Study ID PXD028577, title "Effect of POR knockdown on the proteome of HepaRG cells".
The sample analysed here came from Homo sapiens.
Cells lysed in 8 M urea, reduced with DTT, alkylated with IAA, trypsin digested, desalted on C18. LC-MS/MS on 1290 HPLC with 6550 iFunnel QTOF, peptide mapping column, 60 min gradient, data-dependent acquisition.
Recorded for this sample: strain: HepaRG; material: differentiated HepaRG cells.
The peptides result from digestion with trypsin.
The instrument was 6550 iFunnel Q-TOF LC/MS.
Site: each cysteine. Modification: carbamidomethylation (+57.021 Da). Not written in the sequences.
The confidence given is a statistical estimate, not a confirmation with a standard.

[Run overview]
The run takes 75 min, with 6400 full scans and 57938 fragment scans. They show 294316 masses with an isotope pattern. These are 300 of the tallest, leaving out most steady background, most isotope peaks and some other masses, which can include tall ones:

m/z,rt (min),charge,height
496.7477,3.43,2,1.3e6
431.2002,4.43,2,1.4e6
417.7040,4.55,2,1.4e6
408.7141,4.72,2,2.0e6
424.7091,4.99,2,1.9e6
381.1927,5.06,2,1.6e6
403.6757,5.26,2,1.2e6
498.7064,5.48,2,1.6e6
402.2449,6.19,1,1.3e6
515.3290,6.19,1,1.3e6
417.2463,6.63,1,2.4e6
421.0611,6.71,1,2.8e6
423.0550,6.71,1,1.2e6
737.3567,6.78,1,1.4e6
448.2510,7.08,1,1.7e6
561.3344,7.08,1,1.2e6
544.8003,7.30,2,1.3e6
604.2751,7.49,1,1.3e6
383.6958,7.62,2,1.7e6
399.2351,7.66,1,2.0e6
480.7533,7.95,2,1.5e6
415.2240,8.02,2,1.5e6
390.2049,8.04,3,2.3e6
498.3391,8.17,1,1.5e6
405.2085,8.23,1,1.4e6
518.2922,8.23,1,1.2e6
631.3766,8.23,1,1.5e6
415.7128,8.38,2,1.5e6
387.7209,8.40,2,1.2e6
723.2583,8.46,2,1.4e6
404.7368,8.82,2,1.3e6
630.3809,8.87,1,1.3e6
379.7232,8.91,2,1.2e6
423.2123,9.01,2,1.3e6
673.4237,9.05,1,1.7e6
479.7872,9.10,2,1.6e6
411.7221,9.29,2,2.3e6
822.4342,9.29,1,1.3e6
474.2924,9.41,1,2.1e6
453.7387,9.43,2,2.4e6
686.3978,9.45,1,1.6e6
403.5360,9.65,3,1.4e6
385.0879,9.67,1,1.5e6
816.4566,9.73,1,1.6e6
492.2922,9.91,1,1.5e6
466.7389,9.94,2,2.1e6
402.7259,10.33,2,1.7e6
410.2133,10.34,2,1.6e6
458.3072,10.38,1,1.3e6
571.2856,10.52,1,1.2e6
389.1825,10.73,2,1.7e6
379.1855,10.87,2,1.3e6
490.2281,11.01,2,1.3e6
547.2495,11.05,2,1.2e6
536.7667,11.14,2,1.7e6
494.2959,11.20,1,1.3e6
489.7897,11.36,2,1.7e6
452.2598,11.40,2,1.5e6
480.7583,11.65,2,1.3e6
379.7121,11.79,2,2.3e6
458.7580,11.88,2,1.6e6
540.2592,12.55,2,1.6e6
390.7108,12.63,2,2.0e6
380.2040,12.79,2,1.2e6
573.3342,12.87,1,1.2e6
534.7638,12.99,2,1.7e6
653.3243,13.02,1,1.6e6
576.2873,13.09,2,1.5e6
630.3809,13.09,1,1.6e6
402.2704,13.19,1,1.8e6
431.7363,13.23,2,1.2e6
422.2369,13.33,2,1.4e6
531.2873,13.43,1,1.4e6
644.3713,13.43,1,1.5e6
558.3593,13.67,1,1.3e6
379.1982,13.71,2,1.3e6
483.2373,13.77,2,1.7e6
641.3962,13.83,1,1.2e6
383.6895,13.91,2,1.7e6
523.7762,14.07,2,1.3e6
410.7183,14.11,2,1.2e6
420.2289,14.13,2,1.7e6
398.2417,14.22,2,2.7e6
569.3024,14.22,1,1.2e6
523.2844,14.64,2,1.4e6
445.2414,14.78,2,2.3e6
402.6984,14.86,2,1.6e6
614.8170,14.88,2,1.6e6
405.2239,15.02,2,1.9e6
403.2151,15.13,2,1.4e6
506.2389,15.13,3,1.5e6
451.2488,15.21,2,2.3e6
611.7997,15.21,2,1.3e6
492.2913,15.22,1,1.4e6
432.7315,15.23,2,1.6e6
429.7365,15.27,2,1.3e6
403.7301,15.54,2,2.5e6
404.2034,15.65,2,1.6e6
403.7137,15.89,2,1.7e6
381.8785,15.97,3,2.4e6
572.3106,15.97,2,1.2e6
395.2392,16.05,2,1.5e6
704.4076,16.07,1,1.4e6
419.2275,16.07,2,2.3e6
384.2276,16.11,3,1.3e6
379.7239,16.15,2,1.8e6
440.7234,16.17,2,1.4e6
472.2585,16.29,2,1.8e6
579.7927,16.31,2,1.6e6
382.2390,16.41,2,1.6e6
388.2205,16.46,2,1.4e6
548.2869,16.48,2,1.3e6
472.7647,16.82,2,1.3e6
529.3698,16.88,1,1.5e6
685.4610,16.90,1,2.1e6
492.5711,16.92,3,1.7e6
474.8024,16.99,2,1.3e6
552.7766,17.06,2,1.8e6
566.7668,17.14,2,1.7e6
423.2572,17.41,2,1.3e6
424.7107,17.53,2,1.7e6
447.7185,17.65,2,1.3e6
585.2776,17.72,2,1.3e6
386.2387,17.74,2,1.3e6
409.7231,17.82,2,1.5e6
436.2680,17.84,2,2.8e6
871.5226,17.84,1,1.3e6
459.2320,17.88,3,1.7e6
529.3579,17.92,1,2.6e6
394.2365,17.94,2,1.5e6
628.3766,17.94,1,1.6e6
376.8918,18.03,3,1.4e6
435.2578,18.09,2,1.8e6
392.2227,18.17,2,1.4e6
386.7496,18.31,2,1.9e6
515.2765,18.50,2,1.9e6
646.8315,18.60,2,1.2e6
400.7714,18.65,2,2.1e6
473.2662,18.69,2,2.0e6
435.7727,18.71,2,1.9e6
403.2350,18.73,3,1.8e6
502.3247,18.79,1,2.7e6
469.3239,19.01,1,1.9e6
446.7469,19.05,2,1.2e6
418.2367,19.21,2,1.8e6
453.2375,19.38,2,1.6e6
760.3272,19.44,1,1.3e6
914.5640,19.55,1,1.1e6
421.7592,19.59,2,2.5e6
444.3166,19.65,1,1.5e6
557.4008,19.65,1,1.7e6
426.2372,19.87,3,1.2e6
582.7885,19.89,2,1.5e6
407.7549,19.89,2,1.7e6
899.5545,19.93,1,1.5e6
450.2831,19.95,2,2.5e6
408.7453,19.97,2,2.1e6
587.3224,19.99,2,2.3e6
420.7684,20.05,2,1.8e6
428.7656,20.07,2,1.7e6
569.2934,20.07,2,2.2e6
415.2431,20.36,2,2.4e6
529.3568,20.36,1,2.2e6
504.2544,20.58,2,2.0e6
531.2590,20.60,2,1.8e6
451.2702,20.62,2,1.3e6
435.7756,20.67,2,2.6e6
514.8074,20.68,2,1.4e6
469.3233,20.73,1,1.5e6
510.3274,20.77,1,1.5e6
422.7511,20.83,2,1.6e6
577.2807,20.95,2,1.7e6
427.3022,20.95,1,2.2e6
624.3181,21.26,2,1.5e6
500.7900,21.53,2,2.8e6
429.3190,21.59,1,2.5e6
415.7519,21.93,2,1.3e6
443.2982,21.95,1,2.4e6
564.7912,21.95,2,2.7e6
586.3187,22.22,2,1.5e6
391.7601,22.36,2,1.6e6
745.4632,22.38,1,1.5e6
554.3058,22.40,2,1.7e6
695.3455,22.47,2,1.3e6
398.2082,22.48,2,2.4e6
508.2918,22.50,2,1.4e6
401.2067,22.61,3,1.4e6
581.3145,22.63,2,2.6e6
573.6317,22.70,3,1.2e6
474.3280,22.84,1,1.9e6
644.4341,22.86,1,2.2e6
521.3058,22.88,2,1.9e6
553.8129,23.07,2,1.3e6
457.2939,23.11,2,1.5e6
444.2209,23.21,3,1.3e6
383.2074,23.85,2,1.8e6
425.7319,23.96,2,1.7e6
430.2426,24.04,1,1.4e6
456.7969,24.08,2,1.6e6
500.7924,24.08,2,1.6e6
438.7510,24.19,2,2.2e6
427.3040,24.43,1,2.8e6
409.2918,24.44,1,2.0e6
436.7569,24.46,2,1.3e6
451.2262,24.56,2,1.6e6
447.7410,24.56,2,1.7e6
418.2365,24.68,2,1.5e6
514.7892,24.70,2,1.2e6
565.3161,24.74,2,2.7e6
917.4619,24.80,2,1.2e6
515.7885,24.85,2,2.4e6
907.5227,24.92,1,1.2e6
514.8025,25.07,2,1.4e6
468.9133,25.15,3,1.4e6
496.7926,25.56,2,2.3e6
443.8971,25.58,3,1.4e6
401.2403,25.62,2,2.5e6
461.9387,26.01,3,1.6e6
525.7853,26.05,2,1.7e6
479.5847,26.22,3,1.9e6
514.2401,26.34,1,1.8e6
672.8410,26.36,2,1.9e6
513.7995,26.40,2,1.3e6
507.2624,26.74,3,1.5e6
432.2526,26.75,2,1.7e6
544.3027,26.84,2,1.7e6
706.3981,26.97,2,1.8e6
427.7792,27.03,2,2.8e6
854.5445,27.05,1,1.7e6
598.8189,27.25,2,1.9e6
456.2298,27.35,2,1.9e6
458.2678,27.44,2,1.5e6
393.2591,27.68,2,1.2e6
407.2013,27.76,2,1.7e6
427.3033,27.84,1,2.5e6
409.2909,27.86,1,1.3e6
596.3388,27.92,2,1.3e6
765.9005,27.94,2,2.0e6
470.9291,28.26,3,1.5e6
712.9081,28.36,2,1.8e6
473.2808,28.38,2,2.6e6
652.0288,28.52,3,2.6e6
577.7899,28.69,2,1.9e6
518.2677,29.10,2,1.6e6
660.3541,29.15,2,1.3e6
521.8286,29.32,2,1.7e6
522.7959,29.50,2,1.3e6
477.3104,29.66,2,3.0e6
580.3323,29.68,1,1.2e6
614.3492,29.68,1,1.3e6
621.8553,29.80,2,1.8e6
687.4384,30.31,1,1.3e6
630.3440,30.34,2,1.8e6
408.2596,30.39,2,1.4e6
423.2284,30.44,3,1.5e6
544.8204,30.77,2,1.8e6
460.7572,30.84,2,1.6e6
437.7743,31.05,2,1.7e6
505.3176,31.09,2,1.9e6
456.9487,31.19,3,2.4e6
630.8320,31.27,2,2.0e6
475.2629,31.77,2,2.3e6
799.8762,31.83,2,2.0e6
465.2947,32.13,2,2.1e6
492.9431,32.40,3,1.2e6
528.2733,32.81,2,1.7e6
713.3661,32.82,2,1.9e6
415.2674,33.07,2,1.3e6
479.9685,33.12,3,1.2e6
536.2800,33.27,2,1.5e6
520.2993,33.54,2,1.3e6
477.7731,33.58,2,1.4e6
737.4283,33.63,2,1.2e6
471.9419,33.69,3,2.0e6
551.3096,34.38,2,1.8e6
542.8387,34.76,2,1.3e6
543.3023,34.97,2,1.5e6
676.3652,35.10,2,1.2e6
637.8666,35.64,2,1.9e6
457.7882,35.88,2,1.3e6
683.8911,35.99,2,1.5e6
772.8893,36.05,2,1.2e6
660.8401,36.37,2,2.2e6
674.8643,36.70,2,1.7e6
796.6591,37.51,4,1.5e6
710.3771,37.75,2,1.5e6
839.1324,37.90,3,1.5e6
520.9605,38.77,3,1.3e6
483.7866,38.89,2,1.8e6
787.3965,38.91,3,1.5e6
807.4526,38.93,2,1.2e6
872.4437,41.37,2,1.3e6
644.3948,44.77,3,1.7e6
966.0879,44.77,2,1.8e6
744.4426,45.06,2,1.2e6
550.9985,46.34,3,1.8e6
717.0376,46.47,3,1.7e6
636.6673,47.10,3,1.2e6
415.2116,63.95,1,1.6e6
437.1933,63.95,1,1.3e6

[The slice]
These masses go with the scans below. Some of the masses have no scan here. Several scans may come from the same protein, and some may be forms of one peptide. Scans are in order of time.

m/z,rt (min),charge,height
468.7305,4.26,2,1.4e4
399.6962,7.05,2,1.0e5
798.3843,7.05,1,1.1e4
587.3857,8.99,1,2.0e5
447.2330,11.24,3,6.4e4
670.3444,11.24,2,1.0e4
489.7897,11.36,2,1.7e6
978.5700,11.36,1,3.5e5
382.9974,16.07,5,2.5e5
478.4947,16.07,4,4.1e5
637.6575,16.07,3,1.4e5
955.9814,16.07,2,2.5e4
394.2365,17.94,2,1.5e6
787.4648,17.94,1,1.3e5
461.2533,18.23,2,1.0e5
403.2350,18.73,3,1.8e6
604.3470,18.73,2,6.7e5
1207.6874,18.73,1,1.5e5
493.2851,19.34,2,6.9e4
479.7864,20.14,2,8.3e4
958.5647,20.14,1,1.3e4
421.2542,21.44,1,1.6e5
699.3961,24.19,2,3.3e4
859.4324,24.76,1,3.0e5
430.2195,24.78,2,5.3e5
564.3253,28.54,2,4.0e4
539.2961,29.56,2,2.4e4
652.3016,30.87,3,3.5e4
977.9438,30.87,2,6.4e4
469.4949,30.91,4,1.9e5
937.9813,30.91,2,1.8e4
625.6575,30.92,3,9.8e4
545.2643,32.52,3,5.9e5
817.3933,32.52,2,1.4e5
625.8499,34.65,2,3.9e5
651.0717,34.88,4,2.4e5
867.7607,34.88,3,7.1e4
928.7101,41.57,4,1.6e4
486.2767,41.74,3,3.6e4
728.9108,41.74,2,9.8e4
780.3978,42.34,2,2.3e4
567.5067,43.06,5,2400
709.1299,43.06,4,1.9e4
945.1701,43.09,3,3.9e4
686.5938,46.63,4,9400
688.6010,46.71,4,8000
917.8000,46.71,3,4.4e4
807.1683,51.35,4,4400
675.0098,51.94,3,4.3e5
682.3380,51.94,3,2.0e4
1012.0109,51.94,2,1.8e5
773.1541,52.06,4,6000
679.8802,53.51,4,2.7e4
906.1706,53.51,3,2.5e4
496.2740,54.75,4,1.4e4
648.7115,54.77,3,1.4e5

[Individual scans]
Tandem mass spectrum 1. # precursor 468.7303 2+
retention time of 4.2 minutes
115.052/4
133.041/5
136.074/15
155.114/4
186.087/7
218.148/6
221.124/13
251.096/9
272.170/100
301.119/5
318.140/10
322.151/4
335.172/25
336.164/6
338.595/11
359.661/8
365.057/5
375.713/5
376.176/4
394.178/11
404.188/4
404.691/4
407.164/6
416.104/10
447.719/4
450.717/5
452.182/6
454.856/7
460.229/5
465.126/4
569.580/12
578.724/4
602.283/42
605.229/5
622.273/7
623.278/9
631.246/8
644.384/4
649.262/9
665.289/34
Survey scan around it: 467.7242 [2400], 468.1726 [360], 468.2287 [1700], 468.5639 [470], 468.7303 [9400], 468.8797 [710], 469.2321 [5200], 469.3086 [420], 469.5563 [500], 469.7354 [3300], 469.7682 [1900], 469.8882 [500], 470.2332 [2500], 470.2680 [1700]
Peak annotations: none made
Proposed peptides: no confident match

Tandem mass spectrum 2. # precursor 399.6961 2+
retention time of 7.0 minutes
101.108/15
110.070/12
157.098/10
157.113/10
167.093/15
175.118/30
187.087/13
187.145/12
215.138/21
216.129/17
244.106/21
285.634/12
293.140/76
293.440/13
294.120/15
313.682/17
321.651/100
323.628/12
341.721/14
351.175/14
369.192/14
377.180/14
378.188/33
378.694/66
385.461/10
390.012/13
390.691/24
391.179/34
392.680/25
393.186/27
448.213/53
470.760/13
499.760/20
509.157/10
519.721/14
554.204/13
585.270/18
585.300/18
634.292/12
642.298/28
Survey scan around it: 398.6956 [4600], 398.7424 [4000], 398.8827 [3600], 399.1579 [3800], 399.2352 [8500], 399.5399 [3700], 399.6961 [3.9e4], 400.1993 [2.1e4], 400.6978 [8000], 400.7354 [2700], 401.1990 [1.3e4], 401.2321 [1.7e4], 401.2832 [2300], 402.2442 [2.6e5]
Peak annotations:
y1 +R	175.118
y3 +SD	377.180
y4 +A	448.213
y5 +H	585.270
y5++	293.140
y6 +G	642.298
y6++	321.651
b1 +(carb)-L	157.098
b3 +GH	351.175
precursor-H2O++	390.691
precursor-NH3++	391.179
H immonium	110.070
Proposed peptides:
  (carb)-LGHASDR, 0.90
Source protein: Transketolase (TKT, P29401)

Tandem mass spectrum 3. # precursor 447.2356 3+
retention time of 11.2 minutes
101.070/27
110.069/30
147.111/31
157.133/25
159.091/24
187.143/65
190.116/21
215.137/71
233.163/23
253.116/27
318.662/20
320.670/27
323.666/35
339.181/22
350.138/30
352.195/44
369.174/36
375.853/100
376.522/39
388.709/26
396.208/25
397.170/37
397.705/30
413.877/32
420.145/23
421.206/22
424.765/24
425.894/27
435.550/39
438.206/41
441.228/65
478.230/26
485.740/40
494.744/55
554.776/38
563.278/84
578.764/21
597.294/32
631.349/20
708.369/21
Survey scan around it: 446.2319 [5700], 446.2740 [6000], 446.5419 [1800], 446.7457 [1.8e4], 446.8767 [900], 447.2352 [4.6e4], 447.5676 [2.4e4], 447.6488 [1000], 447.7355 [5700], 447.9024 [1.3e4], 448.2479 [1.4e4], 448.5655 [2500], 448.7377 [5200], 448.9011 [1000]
Peak annotations:
y1 +K	147.111
y7++	388.709
y9++ +PD	494.744
y10++ +H	563.278
y10+++	375.853
b2 +TL	215.137
b3 +H	352.195
b6++ +PDL	339.181
b11++	597.294
y9-H2O++	485.740
a2	187.143
precursor-H2O+++	441.228
H immonium	110.069
Proposed peptides:
  TLHPDLGTDKDK, 0.90
Source protein: L-lactate dehydrogenase A chain (LDHA, P00338)

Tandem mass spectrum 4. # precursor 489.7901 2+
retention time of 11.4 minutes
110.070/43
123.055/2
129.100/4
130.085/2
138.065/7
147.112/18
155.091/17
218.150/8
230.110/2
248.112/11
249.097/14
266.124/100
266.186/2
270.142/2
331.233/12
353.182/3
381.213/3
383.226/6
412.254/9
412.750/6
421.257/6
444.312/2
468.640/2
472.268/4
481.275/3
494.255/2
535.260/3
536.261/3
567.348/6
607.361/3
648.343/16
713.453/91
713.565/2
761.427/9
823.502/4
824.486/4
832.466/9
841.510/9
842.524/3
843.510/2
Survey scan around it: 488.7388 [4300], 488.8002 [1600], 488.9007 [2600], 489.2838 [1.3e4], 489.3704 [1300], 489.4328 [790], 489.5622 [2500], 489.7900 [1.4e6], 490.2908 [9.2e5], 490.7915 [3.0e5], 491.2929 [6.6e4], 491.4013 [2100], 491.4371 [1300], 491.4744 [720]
Peak annotations:
y1 +K	147.112
y2 +A	218.150
y3 +I	331.233
y4 +I	444.312
y7 +PTA	713.453
y8 +Q	841.510
y8++	421.257
b2 +HQ	266.124
b5 +PTA	535.260
b6 +I	648.343
b7 +I	761.427
b7++	381.213
b8 +A	832.466
y1-H2O	129.100
y1-NH3	130.085
y8-H2O	823.502
y8-NH3	824.486
y8-H2O++	412.254
y8-NH3++	412.750
b2-H2O	248.112
b2-NH3	249.097
precursor-NH3++	481.275
int PTA	270.142
int PTAI	383.226
int PTAIIA	567.348
H immonium	110.070
Proposed peptides:
  HQPTAIIAK, 0.99
Source protein: Transketolase (TKT, P29401)

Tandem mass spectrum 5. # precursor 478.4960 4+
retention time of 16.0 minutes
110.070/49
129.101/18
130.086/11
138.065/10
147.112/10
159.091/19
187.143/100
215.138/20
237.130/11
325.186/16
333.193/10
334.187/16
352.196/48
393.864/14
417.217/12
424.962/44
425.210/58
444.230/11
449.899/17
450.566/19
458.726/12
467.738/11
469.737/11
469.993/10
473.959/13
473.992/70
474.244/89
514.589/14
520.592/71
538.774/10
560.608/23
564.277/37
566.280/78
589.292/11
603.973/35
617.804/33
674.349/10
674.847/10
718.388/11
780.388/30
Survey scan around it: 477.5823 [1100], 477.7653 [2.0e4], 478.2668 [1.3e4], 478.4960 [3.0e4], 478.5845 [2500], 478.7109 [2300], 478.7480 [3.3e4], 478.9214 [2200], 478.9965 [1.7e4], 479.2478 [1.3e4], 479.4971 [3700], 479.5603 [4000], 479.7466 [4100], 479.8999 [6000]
Against scan 3, the neutral mass is about 571.27 Da heavier. Recurring here: scan 3's b2, b3 and y1. Shifted by that mass, divided by the ion's charge: that scan's y7++ to 674.349 (y11++ here), y9++ to 780.388 (y13++ here), y10+++ to 566.280 (y14+++ here).
Peak annotations:
y1 +K	147.112
y2 +W	333.193
y5 +KEQ	718.388
y6++ +D	417.217
y8++ +DK	538.774
y9++ +T	589.292
y10++ +G	617.804
y11++ +L	674.349
y11+++	449.899
y13++ +PD	780.388
y13+++	520.592
y14+++ +H	566.280
y14++++	424.962
y15+++ +L	603.973
b2 +TL	215.138
b3 +H	352.196
b5 +PD	564.277
y1-H2O	129.101
y1-NH3	130.086
y3-NH3	444.230
b3-H2O	334.187
a2	187.143
precursor-H2O++++	473.992
precursor-NH3++++	474.244
H immonium	110.070
W immonium	159.091
y14++++ isotope	425.210
y11++ isotope	674.847
Proposed peptides:
  TLHPDLGTDKDKEQWK, 0.99
Source protein: L-lactate dehydrogenase A chain (LDHA, P00338)

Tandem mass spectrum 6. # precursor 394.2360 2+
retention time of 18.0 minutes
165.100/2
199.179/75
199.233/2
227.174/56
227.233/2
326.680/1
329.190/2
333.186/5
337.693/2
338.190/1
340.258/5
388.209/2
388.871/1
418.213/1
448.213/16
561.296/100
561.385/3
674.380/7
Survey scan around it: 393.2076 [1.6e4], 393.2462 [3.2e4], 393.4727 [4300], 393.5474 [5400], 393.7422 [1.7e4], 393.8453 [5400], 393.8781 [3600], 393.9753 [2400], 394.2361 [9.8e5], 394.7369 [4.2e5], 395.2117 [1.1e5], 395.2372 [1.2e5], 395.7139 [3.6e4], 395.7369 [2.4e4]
Peak annotations:
y3 +SAR	333.186
y4 +D	448.213
y5 +L	561.296
y6 +I	674.380
y6++	337.693
b2 +LI	227.174
b3 +L	340.258
a2	199.179
Proposed peptides:
  LILDSAR, 0.99
Source protein: Transketolase (TKT, P29401)

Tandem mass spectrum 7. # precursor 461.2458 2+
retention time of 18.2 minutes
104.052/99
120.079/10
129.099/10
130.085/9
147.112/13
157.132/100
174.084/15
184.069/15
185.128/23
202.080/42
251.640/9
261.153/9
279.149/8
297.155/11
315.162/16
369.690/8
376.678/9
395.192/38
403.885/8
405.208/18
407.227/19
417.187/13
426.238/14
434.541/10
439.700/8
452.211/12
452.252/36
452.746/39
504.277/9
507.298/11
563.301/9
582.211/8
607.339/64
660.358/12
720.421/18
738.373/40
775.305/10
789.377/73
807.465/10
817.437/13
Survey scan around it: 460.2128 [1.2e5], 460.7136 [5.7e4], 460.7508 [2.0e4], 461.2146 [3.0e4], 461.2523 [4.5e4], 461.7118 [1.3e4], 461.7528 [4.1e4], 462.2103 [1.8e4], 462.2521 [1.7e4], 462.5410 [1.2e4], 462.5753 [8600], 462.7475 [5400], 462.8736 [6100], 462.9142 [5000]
Peak annotations:
y1 +K	147.112
y5	607.339
y6 +L	720.421
b2 +SN	202.080
b3 +L	315.162
y1-NH3	130.085
y7-NH3	817.437
b2-H2O	184.069
b3-H2O	297.155
a2	174.084
Proposed peptides:
  SNLVSHHK, 0.85
  none of these, 0.15
Source protein: Zinc finger protein 234 (ZNF234, Q14588)

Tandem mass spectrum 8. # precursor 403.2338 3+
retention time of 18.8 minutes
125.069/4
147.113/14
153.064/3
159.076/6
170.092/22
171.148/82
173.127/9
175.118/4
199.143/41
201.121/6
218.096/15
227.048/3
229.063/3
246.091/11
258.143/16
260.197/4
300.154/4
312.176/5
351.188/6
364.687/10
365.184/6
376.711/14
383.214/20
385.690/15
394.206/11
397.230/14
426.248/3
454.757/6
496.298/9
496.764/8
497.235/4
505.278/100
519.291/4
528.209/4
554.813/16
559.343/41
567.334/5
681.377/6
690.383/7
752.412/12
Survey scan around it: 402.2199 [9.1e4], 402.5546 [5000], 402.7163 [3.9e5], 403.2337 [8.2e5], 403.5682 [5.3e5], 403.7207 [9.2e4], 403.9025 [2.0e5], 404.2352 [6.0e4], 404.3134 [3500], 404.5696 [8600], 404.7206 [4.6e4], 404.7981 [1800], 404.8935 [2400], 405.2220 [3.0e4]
Peak annotations:
y1 +R	175.118
y2 +H	312.176
y3 +A	383.214
y4 +L	496.298
y5 +A	567.334
y6 +N	681.377
y7 +A	752.412
y7++	376.711
y8++ +V	426.248
y9++ +G	454.757
y10++ +T	505.278
y11++ +V	554.813
b2 +VV	199.143
y10-NH3++	496.764
a2	171.148
precursor-H2O+++	397.230
int TG	159.076
int VT-CO	173.127
int VT	201.121
int VTG	258.143
Proposed peptides:
  VVTGVANALAHR, 0.99
Source protein: Hemoglobin fetal subunit beta (P02081, Bos taurus) (or a close relative), a common contaminant

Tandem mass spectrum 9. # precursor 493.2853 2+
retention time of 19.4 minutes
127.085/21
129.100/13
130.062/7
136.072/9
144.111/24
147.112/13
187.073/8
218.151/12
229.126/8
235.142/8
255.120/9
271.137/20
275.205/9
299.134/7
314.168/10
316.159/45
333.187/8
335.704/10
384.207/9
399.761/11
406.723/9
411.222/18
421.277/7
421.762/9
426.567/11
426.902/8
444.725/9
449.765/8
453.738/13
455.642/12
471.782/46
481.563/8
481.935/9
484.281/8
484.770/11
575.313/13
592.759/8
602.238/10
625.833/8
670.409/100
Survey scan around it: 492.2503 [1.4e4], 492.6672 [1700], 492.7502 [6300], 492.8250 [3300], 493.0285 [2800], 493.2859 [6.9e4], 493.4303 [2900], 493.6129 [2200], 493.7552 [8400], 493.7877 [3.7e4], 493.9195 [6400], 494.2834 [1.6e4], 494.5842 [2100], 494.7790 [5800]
Peak annotations: none made
Proposed peptides: no confident match

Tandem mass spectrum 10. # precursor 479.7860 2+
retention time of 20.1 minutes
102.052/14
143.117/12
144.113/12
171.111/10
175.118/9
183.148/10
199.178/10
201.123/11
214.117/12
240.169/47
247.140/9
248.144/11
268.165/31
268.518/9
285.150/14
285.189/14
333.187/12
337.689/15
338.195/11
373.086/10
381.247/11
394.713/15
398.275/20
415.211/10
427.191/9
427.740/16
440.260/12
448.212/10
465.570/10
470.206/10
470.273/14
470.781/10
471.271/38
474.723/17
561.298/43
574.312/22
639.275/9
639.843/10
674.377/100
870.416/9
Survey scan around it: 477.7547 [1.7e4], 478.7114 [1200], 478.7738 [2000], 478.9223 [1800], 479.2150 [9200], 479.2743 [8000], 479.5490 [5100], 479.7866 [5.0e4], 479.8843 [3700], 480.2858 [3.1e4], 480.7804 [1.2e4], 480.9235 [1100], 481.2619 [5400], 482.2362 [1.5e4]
Against scan 6, the neutral mass is about 171.10 Da heavier. Shared peaks include that scan's y3, y4, y5, y6 and y6++. Shifted by that mass: that scan's b2 to 398.275 (b3 here).
Peak annotations:
y1 +R	175.118
y3 +SA	333.187
y4 +D	448.212
y5 +L	561.298
y6 +I	674.377
y6++	337.689
b2 +K(carb)L	285.189
b3 +I	398.275
b2-NH3	268.165
b3-NH3	381.247
a1	144.113
precursor-H2O++	470.781
precursor-NH3++	471.271
Proposed peptides:
  K(carb)LILDSAR, 0.85
  (carb)-KLILDSAR, 0.05
The fragments leave the site open.
Source protein: Transketolase (TKT, P29401)

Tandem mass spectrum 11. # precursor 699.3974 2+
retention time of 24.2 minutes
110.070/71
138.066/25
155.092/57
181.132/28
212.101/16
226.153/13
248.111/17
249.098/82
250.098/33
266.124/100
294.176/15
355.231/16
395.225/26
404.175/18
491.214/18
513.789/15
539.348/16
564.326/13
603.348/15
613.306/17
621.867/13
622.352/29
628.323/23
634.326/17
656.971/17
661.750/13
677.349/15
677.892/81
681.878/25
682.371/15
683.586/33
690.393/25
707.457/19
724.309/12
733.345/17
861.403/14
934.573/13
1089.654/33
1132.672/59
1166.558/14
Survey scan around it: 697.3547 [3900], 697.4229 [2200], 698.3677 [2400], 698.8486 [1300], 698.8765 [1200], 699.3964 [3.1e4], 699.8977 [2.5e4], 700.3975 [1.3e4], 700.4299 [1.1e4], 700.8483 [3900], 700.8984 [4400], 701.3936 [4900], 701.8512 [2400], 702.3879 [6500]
Peak annotations:
y2 +FK	294.176
y3 +T	395.225
y8	934.573
y10 +PT	1132.672
b2 +HQ	266.124
y11-H2O++	621.867
y11-NH3++	622.352
b2-H2O	248.111
b2-NH3	249.098
precursor-H2O++	690.393
H immonium	110.070
Proposed peptides:
  HQPTAIIAK(carb)TFK, 0.40
  none of these, 0.60
Source protein: Transketolase (TKT, P29401), if the peptide is right

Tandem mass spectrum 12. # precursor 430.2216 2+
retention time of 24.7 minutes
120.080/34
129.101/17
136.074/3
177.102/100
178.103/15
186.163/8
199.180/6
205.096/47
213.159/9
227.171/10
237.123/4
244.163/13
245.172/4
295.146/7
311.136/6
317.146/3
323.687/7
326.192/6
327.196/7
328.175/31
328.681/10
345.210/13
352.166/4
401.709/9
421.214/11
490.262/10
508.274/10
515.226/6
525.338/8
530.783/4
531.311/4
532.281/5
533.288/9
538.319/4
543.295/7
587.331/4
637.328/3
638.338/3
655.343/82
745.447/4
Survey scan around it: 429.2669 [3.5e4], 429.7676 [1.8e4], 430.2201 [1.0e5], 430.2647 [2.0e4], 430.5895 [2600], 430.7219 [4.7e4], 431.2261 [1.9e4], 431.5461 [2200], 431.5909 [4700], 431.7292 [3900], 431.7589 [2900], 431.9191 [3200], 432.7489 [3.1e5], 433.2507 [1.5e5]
Peak annotations:
y2 +PK	244.163
y3 +T	345.210
y4 +Y	508.274
y5 +F	655.343
y5++	328.175
y6++ +F	401.709
b2 +GF	205.096
b3 +F	352.166
b4 +Y	515.226
y1-H2O	129.101
y3-H2O	327.196
y4-H2O	490.262
y5-H2O	637.328
a2	177.102
precursor-H2O++	421.214
int FY	311.136
F immonium	120.080
Y immonium	136.074
a2 isotope	178.103
Proposed peptides:
  GFFYTPK, 0.99
Source protein: Insulin (INS, P01308) (or a close relative)

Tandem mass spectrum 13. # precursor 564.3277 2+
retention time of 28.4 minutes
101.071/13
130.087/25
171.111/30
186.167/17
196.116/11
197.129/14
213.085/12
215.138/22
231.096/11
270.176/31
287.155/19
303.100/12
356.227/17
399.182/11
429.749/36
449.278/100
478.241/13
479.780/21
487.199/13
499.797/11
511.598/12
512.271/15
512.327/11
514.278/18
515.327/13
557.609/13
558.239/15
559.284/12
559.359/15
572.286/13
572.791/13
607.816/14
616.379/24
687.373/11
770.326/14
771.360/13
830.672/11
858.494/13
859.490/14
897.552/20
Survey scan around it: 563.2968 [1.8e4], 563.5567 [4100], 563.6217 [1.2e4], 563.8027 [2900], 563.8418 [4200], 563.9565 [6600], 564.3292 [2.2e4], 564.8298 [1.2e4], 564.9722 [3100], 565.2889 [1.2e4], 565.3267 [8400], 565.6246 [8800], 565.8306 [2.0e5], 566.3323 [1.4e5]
Peak annotations:
y4	515.327
y5 +T	616.379
y8 +PAL	897.552
y8++	449.278
y9++ +T	499.797
b2 +ET	231.096
b4 +PA	399.182
b5 +L	512.271
y6-H2O++	356.227
b2-H2O	213.085
Proposed peptides:
  ETPALTINRL, 0.90
Source protein: 3-ketoacyl-CoA thiolase, mitochondrial (ACAA2, P42765)

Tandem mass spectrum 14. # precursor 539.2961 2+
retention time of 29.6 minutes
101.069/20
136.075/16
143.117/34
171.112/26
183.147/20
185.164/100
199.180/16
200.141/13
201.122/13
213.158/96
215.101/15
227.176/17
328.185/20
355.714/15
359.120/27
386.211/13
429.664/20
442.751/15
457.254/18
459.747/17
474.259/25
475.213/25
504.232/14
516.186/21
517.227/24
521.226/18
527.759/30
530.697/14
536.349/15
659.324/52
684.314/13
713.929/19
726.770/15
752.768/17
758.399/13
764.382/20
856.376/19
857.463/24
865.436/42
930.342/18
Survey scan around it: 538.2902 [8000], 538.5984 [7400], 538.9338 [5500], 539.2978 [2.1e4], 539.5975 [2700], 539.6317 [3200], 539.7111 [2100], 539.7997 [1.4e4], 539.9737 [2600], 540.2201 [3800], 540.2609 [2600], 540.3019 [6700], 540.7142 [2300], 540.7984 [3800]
Peak annotations:
y4	474.259
y7 +DYL	865.436
b2 +LV	213.158
b3 +D	328.185
a2	185.164
int DYLE	521.226
Y immonium	136.075
Proposed peptides:
  LVDYLEGIR, 0.85
  none of these, 0.15
Source protein: Cytochrome c oxidase assembly factor 7 (COA7, Q96BR5)

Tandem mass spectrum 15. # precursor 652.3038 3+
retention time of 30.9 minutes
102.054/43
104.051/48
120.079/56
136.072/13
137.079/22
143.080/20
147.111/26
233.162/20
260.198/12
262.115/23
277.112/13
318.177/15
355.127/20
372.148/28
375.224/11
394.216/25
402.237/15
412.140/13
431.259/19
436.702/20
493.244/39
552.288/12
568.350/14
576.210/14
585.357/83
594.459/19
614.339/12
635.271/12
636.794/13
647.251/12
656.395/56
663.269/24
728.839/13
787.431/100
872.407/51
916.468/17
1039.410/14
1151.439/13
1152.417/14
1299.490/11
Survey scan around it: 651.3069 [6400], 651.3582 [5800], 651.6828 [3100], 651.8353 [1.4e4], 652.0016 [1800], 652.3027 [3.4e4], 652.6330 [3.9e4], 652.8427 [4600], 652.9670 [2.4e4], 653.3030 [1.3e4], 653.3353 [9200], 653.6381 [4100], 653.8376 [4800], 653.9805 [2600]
Peak annotations:
y1 +K	147.111
y3 +EV	375.224
y5 +PI	585.357
y6 +A	656.395
y7 +M	787.431
y7++	394.216
y8 +E	916.468
b2 +AA	143.080
b4 +ND	372.148
b7 +AGY	663.269
b10 +FND	1039.410
b12 +EM	1299.490
b4-NH3	355.127
b11-NH3	1151.439
a7	635.271
int FN	262.115
E immonium	102.054
M immonium	104.051
F immonium	120.079
Y immonium	136.072
Proposed peptides:
  AANDAGYFNDEMAPIEVK, 0.90
Source protein: 3-ketoacyl-CoA thiolase, mitochondrial (ACAA2, P42765)

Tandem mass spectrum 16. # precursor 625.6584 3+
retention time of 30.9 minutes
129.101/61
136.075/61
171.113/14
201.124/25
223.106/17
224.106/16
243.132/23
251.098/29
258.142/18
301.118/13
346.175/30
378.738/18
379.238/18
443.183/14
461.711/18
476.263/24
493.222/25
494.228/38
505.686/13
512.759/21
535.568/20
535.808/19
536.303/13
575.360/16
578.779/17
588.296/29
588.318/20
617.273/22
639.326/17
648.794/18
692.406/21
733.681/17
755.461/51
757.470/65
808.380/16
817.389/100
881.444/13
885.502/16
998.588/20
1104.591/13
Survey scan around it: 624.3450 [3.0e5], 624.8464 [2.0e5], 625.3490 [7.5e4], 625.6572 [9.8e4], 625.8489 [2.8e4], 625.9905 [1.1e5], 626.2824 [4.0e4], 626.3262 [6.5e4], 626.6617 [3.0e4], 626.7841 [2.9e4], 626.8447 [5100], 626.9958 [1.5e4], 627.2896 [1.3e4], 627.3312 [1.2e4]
Peak annotations:
y6	692.406
y9++ +LQH	535.808
y14++	817.389
y15++ +K	881.444
y14-H2O++	808.380
Proposed peptides:
  LKGEMMDLQHGSLFLR, 0.90
Source protein: L-lactate dehydrogenase A chain (LDHA, P00338)

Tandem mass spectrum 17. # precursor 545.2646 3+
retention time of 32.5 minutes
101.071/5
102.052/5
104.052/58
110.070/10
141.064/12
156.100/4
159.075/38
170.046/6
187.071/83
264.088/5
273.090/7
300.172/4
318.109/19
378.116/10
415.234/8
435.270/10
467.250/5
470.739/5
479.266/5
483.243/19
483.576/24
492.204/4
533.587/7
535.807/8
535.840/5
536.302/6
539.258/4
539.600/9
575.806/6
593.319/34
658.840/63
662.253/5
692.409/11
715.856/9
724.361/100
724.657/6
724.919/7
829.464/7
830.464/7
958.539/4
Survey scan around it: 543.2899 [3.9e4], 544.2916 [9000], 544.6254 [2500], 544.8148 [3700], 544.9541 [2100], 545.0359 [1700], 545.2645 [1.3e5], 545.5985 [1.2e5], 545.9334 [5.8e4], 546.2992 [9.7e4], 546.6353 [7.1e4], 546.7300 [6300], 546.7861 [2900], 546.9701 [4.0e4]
Peak annotations:
y3 +FLR	435.270
y6 +GSL	692.409
y7 +H	829.464
y7++	415.234
y8++ +Q	479.266
y9++ +L	535.807
y10++ +D	593.319
y11++ +M	658.840
y12++ +M	724.361
y12+++	483.243
b2 +GE	187.071
b3 +M	318.109
a2	159.075
precursor-H2O+++	539.258
int MMD	378.116
Q immonium	101.071
M immonium	104.052
H immonium	110.070
y12+++ isotope	483.576
Proposed peptides:
  GEMMDLQHGSLFLR, 0.99
Source protein: L-lactate dehydrogenase A chain (LDHA, P00338)

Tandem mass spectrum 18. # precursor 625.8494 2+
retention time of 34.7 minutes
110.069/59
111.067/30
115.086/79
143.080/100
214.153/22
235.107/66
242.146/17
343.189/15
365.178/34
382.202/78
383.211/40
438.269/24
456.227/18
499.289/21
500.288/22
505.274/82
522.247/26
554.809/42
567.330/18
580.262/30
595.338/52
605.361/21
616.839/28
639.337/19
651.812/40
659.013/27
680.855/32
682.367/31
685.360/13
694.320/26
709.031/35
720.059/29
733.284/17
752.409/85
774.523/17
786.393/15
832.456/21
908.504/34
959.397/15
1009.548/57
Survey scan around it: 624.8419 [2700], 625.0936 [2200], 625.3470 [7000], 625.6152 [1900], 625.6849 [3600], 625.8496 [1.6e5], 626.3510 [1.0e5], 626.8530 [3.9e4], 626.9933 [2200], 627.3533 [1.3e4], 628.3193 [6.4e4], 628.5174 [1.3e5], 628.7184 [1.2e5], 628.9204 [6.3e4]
Against scan 8, the neutral mass is about 43.00 Da heavier. The peaks in common include that scan's y3, y5, y7, y10++ and y11++. Shifted by that mass: that scan's b2 to 242.146.
Peak annotations:
y3 +AHR	383.211
y5 +AL	567.330
y7 +AN	752.409
y9 +GV	908.504
y10 +T	1009.548
y10++	505.274
y11++ +V	554.809
b1 +(carb)-V	143.080
b2 +V	242.146
b3 +T	343.189
b5 +GV	499.289
b4-H2O	382.202
a1	115.086
a2	214.153
precursor-H2O++	616.839
H immonium	110.069
Proposed peptides:
  (carb)-VVTGVANALAHR, 0.90
Source protein: Hemoglobin fetal subunit beta (P02081, Bos taurus) (or a close relative), a common contaminant

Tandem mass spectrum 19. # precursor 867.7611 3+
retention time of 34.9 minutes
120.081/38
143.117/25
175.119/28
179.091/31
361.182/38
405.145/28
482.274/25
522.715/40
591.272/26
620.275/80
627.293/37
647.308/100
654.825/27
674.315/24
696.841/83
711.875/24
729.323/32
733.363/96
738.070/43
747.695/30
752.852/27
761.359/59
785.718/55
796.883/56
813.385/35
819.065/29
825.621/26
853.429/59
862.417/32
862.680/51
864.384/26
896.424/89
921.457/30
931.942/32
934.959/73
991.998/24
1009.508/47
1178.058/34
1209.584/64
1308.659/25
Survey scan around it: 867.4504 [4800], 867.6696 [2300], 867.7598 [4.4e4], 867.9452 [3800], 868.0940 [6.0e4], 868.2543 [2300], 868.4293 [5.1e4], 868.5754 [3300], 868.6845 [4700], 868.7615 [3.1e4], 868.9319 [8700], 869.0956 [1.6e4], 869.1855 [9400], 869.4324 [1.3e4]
Peak annotations:
y1 +R	175.119
y5	620.275
y6 +L	733.363
y7 +Y	896.424
y8 +L	1009.508
y10 +EA	1209.584
y11 +V	1308.659
y11++	654.825
y16++	931.942
y19+++ +QHL	747.695
y20++ +N	1178.058
b3 +FVN	361.182
b11++	647.308
b12++ +V	696.841
b13++ +E	761.359
b14++ +A	796.883
b15++ +L	853.429
b16++ +Y	934.959
b13-NH3++	752.852
F immonium	120.081
Proposed peptides:
  FVNQHLCGSHLVEALYLVCGER, 0.99
Source protein: Insulin (INS, P01308) (or a close relative)

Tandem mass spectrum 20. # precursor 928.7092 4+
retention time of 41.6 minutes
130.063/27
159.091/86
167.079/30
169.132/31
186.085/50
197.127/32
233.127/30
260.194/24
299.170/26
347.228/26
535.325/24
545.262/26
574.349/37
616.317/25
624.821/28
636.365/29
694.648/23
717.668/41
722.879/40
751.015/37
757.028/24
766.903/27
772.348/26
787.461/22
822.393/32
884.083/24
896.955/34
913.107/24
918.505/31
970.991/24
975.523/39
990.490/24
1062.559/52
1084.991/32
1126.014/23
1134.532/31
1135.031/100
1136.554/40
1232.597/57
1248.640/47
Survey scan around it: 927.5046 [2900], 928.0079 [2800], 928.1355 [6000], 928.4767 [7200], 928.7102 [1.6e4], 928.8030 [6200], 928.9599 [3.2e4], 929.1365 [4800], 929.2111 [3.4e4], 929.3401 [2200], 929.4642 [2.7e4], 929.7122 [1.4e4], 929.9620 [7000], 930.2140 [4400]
Peak annotations: none made
Proposed peptides: unidentified

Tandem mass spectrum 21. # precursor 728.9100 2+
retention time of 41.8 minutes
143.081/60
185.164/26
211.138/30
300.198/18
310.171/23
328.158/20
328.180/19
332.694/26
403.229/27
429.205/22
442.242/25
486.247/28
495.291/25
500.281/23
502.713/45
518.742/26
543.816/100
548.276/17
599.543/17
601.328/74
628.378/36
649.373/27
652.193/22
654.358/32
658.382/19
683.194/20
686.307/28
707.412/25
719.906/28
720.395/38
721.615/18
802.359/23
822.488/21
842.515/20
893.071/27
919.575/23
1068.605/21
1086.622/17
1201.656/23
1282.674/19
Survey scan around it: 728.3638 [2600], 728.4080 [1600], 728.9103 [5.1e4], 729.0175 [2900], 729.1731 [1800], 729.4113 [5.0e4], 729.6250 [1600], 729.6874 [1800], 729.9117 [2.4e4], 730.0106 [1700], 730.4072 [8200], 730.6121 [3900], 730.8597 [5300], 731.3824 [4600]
Peak annotations:
y3 +LDR	403.229
y4 +P	500.281
y5 +K	628.378
y7 +TI	842.515
y8++ +F	495.291
y9 +P	1086.622
y9++	543.816
y10 +D	1201.656
y10++	601.328
b1 +(carb)-V	143.081
y9-H2O	1068.605
precursor-H2O++	719.906
precursor-NH3++	720.395
Proposed peptides:
  (carb)-VLDPFTIKPLDR, 0.85
  none of these, 0.15
Source protein: Transketolase (TKT, P29401)

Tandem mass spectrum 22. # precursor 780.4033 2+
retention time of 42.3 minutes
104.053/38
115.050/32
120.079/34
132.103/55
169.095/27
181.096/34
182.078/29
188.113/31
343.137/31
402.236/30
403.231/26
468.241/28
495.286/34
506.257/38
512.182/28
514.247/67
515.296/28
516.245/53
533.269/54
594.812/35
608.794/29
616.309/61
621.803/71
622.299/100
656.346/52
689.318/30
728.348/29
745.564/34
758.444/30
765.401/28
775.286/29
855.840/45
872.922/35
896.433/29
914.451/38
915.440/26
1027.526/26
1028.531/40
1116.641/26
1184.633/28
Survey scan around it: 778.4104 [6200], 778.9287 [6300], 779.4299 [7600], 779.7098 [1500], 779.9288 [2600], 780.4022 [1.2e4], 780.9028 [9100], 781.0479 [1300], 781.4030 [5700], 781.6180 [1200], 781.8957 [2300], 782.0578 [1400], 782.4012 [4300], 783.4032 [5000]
Peak annotations:
y1 +L	132.103
y4 +GNV	402.236
y5 +M	533.269
b5	514.247
b7 +VD	728.348
b9 +SV	914.451
b10 +I	1027.526
y5-NH3	516.245
y10-H2O	1028.531
b2-H2O	169.095
b9-H2O	896.433
M immonium	104.053
Proposed peptides:
  VSPETVDSVIMGNVL, 0.90
Source protein: 3-ketoacyl-CoA thiolase, mitochondrial (ACAA2, P42765)

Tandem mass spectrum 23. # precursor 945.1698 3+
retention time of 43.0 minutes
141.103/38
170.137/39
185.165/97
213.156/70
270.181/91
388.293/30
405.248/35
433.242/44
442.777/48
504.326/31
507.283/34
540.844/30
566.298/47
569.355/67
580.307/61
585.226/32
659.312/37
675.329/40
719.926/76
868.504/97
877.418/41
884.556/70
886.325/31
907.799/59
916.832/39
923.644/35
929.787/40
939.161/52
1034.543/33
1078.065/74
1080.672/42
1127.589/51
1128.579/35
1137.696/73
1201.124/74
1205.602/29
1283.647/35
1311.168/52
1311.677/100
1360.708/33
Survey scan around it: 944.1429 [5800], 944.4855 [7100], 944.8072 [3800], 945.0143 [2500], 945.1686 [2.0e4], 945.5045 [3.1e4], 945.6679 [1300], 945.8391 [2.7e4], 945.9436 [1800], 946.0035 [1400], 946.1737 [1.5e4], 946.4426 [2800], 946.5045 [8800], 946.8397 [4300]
Peak annotations:
y3 +LKK	388.293
y9	884.556
y9++	442.777
y11 +PV	1080.672
y11++	540.844
y12 +G	1137.696
y12++	569.355
y15++ +MGI	719.926
y18++ +PSI	868.504
y21++ +GCD	1034.543
y22++ +S	1078.065
y23++ +V	1127.589
y24++ +F	1201.124
y26++ +GY	1311.168
y27++ +V	1360.708
b2 +IV	213.156
b3 +G	270.181
b4 +Y	433.242
b5 +F	580.307
a2	185.165
a4	405.248
precursor-H2O+++	939.161
y26++ isotope	1311.677
Proposed peptides:
  IVGYFVSGCDPSIMGIGPVPAISGALKK, 0.90
Source protein: 3-ketoacyl-CoA thiolase, mitochondrial (ACAA2, P42765)

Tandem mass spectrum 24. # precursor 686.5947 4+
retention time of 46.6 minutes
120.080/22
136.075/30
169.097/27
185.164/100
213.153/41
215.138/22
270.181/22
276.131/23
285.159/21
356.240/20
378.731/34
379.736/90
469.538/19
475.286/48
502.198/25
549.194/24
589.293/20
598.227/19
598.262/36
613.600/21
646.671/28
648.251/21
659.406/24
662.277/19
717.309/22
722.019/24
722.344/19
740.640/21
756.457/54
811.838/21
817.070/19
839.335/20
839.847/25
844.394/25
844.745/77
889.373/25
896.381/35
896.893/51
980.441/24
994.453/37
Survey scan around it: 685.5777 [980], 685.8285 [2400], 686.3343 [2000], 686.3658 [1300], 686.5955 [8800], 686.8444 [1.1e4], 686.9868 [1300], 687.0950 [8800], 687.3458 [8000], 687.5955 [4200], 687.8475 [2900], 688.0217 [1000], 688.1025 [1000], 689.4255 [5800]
Peak annotations:
y5	475.286
y7 +AI	659.406
y8 +P	756.457
y8++	378.731
b3 +IVG	270.181
a2	185.164
F immonium	120.080
Y immonium	136.075
Proposed peptides:
  IVGYFVSGCDPSIMGIGPVPAISGALK + a potassium ion in place of a proton (+37.956 Da) (site open), 0.40
  none of these, 0.60
Source protein: 3-ketoacyl-CoA thiolase, mitochondrial (ACAA2, P42765), if the peptide is right

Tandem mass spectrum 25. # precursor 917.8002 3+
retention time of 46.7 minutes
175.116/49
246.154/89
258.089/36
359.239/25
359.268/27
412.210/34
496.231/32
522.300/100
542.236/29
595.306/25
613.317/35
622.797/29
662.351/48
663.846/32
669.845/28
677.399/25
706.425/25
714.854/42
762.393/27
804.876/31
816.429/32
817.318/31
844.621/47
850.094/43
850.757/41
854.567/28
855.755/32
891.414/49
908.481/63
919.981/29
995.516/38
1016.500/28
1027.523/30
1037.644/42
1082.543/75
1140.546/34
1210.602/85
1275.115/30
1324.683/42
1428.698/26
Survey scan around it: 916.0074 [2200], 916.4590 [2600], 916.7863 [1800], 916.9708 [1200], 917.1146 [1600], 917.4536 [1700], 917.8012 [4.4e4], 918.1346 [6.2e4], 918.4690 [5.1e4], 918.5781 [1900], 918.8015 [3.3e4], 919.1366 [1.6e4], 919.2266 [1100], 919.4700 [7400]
Peak annotations:
y1 +R	175.116
y2 +A	246.154
y3 +L	359.239
y4 +Y	522.300
y6 +AI	706.425
y8 +SD	908.481
y9 +S	995.516
y10 +S	1082.543
y11 +Q	1210.602
y12++ +L	662.351
b6	613.317
b10	1027.523
b14	1428.698
b5-H2O	496.231
b6-H2O	595.306
b11-H2O	1140.546
Proposed peptides:
  VSPETVDSVIMGNVLQSSSDAIYLAR, 0.90
Source protein: 3-ketoacyl-CoA thiolase, mitochondrial (ACAA2, P42765)

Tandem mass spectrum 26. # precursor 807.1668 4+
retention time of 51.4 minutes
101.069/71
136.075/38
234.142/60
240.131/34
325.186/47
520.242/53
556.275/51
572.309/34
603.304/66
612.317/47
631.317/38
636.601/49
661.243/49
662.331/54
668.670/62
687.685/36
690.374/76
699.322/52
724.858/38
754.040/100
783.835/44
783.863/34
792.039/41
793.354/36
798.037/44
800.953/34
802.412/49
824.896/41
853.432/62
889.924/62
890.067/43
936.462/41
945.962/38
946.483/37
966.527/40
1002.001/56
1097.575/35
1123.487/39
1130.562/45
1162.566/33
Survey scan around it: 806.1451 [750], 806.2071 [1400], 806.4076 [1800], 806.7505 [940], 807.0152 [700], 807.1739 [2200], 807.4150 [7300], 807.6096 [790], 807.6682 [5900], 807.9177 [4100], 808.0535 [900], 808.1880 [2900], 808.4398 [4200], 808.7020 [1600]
Peak annotations:
y2 +SK	234.142
y6	690.374
y7 +Y	853.432
y8 +I	966.527
y10++ +QE	612.317
y18++	1097.575
b12++	724.858
b14++ +AE	824.896
b17++ +QII	1002.001
b19++ +QE	1130.562
b19+++	754.040
y10-H2O++	603.304
y16-NH3++	946.483
b16-H2O++	936.462
Q immonium	101.069
Y immonium	136.075
Proposed peptides:
  ESWHGKPLPK(carb)NMAEQIIQEIYSQIQSK, 0.20
  ESWHGK(carb)PLPKNMAEQIIQEIYSQIQSK, 0.05
  (carb)-ESWHGKPLPKNMAEQIIQEIYSQIQSK, 0.05
  none of these, 0.70
The fragments leave the site open.
Source protein: Transketolase (TKT, P29401), if the peptide is right

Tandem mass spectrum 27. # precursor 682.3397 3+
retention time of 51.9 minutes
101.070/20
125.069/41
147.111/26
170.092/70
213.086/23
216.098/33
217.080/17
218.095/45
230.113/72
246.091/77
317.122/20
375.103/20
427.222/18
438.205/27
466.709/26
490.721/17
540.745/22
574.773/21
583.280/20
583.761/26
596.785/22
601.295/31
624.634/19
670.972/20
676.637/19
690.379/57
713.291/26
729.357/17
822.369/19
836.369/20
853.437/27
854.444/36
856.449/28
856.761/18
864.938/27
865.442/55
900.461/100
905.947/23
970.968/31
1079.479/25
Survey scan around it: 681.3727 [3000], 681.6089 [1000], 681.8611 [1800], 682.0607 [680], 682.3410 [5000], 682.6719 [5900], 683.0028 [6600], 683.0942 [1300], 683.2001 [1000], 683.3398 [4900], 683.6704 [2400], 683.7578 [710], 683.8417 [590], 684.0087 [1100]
Peak annotations:
y1 +K	147.111
y6	690.379
y7 +Y	853.437
y7++	427.222
y14++	864.938
y15++ +A	900.461
b2 +NM	246.091
b3 +A	317.122
b9	1079.479
a2	218.095
Q immonium	101.070
y14++ isotope	865.442
Proposed peptides:
  NMAEQIIQEIYSQIQSK plus a sodium ion in place of a proton (+21.982 Da), site not determined, 0.40
  none of these, 0.60
Source protein: Transketolase (TKT, P29401), if the peptide is right

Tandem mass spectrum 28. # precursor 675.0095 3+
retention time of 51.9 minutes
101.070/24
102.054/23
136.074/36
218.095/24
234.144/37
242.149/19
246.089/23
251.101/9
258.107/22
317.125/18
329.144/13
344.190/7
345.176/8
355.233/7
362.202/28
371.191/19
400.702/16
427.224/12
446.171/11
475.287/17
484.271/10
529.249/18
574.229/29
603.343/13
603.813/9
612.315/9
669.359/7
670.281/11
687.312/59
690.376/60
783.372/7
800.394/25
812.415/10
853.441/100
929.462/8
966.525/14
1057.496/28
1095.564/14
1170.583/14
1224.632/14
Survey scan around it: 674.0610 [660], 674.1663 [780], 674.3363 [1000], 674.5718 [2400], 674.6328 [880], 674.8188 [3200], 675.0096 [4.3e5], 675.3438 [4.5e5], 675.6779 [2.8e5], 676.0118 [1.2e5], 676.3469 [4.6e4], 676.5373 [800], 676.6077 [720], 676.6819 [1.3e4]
Peak annotations:
y2 +SK	234.144
y3 +Q	362.202
y4 +I	475.287
y5 +Q	603.343
y6 +S	690.376
y7 +Y	853.441
y7++	427.224
y8 +I	966.525
y9 +E	1095.564
y10++ +Q	612.315
b2 +NM	246.089
b3 +A	317.125
b4 +E	446.171
b5 +Q	574.229
b6 +I	687.312
b7 +I	800.394
b9 +QE	1057.496
b10 +I	1170.583
y3-H2O	344.190
y3-NH3	345.176
b6-NH3	670.281
b7-NH3	783.372
a2	218.095
int QI	242.149
int YS	251.101
int EQ	258.107
int AEQ	329.144
int QII	355.233
int EQI	371.191
Q immonium	101.070
E immonium	102.054
Y immonium	136.074
Proposed peptides:
  NMAEQIIQEIYSQIQSK, 0.99
Source protein: Transketolase (TKT, P29401)

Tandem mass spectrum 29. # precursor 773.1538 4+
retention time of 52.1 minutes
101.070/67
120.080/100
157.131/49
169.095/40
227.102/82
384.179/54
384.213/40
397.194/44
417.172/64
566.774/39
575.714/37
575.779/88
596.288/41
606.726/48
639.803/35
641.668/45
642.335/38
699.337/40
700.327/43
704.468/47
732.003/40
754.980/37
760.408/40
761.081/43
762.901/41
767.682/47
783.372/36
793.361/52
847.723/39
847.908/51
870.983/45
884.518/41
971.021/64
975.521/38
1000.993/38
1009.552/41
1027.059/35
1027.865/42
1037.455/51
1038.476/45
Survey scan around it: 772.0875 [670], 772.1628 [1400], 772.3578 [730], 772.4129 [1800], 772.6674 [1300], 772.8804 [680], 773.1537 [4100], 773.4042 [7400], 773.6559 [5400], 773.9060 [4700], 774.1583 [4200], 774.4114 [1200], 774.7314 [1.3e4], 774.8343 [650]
Peak annotations: none made
Proposed peptides: no peptide assigned

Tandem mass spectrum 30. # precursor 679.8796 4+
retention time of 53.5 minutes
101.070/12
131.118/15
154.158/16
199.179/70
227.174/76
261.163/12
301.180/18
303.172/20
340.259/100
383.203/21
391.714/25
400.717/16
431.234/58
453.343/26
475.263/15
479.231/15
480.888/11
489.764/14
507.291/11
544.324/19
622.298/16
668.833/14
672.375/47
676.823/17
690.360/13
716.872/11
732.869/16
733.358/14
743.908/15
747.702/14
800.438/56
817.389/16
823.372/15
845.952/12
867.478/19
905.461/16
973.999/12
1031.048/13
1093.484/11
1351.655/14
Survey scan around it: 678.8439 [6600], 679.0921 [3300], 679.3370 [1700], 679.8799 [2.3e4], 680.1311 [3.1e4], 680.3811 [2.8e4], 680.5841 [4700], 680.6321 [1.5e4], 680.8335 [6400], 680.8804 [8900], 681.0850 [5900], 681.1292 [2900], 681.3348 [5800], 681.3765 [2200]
Peak annotations:
y2 +QR	303.172
y3 +Q	431.234
y4 +L	544.324
y5 +Q	672.375
y6 +Q	800.438
y6++	400.717
b2 +IL	227.174
b3 +L	340.259
b4 +I	453.343
a2	199.179
Q immonium	101.070
Proposed peptides:
  ILLIPVDGSHWLSMLGAIQQLQQR, 0.90
Source protein: UDP-glucuronosyltransferase 1A1 (UGT1A1, P22309)

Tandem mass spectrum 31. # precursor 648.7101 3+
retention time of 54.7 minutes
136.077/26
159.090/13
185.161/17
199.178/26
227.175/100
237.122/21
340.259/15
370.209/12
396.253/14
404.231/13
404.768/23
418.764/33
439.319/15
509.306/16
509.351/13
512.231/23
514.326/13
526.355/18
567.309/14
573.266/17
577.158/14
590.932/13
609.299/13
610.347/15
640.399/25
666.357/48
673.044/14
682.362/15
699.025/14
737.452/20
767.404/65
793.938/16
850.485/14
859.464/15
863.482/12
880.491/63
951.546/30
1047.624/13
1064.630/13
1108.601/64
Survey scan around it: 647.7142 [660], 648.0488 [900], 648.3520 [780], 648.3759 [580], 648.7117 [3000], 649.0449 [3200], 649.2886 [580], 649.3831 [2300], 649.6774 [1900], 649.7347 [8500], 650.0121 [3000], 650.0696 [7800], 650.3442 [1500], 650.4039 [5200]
Peak annotations:
y3 +AWK	404.231
y5 +YV	666.357
y6 +T	767.404
y7 +L	880.491
y9 +DI	1108.601
y15++	859.464
b2 +LL	227.175
b3 +I	340.259
b5 +VS	526.355
b6 +N	640.399
b7 +P	737.452
b9 +VD	951.546
b10 +I	1064.630
y14-H2O++	793.938
y15-H2O++	850.485
a2	199.178
Y immonium	136.077
W immonium	159.090
Proposed peptides:
  LLIVSNPVDILTYVAWK, 0.95
Source protein: L-lactate dehydrogenase A chain (LDHA, P00338) (or a close relative)

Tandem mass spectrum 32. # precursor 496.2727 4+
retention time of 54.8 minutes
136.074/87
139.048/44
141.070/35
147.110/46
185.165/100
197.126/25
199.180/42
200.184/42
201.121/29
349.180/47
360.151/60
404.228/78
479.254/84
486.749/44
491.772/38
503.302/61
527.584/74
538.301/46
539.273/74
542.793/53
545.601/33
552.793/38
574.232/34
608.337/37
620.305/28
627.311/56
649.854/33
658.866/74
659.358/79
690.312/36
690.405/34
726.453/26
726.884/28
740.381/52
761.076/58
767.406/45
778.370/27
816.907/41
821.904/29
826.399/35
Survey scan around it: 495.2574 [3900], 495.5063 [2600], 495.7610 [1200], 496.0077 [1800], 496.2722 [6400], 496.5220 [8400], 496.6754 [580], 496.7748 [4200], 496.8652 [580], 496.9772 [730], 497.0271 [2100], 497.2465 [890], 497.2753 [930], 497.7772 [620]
Peak annotations:
y1 +K	147.110
y3 +AW	404.228
y4 +V	503.302
y6 +TY	767.406
y14++	821.904
a2	199.180
precursor-H2O++++	491.772
Y immonium	136.074
Proposed peptides:
  LLIVSNPVDILTYVAWK plus a calcium ion in place of two protons (+37.947 Da), site not determined, 0.35
  LIIVSNPVDILTYVAWK, carrying a calcium ion in place of two protons (+37.947 Da) at an undetermined site, 0.05
  none of these, 0.60
The I/L forms fit the peaks equally well.
Source protein: L-lactate dehydrogenase A chain (LDHA, P00338) (or a close relative), if the peptide is right

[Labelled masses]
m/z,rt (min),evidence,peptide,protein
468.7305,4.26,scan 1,no label,-
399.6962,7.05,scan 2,(carb)-LGHASDR,TKT
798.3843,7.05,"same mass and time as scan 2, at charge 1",(carb)-LGHASDR,TKT
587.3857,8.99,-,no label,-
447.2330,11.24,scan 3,TLHPDLGTDKDK,LDHA
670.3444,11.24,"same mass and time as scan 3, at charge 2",TLHPDLGTDKDK,LDHA
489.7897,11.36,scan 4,HQPTAIIAK,TKT
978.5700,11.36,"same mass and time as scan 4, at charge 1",HQPTAIIAK,TKT
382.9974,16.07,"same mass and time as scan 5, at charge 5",TLHPDLGTDKDKEQWK,LDHA
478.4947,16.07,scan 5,TLHPDLGTDKDKEQWK,LDHA
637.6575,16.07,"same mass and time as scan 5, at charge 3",TLHPDLGTDKDKEQWK,LDHA
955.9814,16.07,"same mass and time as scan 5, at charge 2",TLHPDLGTDKDKEQWK,LDHA
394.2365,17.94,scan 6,LILDSAR,TKT
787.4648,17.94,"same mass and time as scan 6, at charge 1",LILDSAR,TKT
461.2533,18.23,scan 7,SNLVSHHK,ZNF234
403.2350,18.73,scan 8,VVTGVANALAHR,"Hemoglobin fetal subunit beta (P02081) of Bos taurus (or a close relative), a contaminant"
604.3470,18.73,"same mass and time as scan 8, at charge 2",VVTGVANALAHR,"Hemoglobin fetal subunit beta (P02081) of Bos taurus (or a close relative), a contaminant"
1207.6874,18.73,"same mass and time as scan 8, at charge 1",VVTGVANALAHR,"Hemoglobin fetal subunit beta (P02081) of Bos taurus (or a close relative), a contaminant"
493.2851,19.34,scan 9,no label,-
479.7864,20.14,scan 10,K(carb)LILDSAR (site uncertain),TKT
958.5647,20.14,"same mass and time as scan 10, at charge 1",K(carb)LILDSAR (site uncertain),TKT
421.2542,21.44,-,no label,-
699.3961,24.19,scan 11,HQPTAIIAK(carb)TFK (only a guess),"TKT, if the peptide is right"
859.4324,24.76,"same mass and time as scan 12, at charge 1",GFFYTPK,INS (or a close relative)
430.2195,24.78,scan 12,GFFYTPK,INS (or a close relative)
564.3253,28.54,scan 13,ETPALTINRL,ACAA2
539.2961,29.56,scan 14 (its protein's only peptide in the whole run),LVDYLEGIR,COA7 (rests on one peptide)
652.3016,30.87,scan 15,AANDAGYFNDEMAPIEVK,ACAA2
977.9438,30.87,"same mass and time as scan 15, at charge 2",AANDAGYFNDEMAPIEVK,ACAA2
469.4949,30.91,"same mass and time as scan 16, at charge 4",LKGEMMDLQHGSLFLR,LDHA
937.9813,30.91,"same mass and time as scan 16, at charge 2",LKGEMMDLQHGSLFLR,LDHA
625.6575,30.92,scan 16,LKGEMMDLQHGSLFLR,LDHA
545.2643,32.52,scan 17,GEMMDLQHGSLFLR,LDHA
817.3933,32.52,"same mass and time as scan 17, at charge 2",GEMMDLQHGSLFLR,LDHA
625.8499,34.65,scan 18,(carb)-VVTGVANALAHR,"Hemoglobin fetal subunit beta (P02081) of Bos taurus (or a close relative), a contaminant"
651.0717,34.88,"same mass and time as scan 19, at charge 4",FVNQHLCGSHLVEALYLVCGER,INS (or a close relative)
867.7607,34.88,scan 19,FVNQHLCGSHLVEALYLVCGER,INS (or a close relative)
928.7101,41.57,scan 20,no label,-
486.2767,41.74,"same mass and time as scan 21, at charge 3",(carb)-VLDPFTIKPLDR,TKT
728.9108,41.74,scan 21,(carb)-VLDPFTIKPLDR,TKT
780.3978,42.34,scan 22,VSPETVDSVIMGNVL,ACAA2
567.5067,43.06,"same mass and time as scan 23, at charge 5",IVGYFVSGCDPSIMGIGPVPAISGALKK,ACAA2
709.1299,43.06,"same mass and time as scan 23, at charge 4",IVGYFVSGCDPSIMGIGPVPAISGALKK,ACAA2
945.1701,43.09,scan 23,IVGYFVSGCDPSIMGIGPVPAISGALKK,ACAA2
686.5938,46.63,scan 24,"IVGYFVSGCDPSIMGIGPVPAISGALK, carrying a potassium ion in place of a proton (+37.956 Da) at an undetermined site (only a guess)","ACAA2, if the peptide is right"
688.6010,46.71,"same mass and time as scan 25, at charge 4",VSPETVDSVIMGNVLQSSSDAIYLAR,ACAA2
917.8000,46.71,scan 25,VSPETVDSVIMGNVLQSSSDAIYLAR,ACAA2
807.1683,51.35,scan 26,ESWHGKPLPK(carb)NMAEQIIQEIYSQIQSK (only a guess),"TKT, if the peptide is right"
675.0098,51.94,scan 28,NMAEQIIQEIYSQIQSK,TKT
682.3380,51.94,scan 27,NMAEQIIQEIYSQIQSK + a sodium ion in place of a proton (+21.982 Da) (site open) (only a guess),"TKT, if the peptide is right"
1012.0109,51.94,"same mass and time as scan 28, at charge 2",NMAEQIIQEIYSQIQSK,TKT
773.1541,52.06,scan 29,no label,-
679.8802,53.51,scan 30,ILLIPVDGSHWLSMLGAIQQLQQR,UGT1A1
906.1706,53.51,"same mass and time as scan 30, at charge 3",ILLIPVDGSHWLSMLGAIQQLQQR,UGT1A1
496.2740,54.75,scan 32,"LLIVSNPVDILTYVAWK, carrying a calcium ion in place of two protons (+37.947 Da) at an undetermined site (only a guess)","LDHA (or a close relative), if the peptide is right"
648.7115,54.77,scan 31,LLIVSNPVDILTYVAWK,LDHA (or a close relative)

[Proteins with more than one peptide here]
- Scans 2, 4, 6, 10, 21 and 28: 6 peptides of Transketolase (TKT, P29401). These scans cover residues 233-241, 265-281, 328-334 and 531-550 of its 623 residues. Scans 11, 26 and 27 may belong here too.
- Scans 3, 5, 16, 17 and 31: 5 peptides of L-lactate dehydrogenase A chain (LDHA, P00338). These scans cover residues 58-73, 133-149 and 213-228 of its 332 residues. 1 of the peptides could also come from a close relative. Scan 32 may belong here too.
- Scans 12 and 19: 2 peptides of Insulin (INS, P01308). These scans cover residues 25-53 of its 110 residues. Each could also come from a close relative.
- Scans 13, 15, 22, 23 and 25: 5 peptides of 3-ketoacyl-CoA thiolase, mitochondrial (ACAA2, P42765). These scans cover residues 46-71, 82-91, 192-209 and 279-306 of its 397 residues. Scan 24 may belong here too.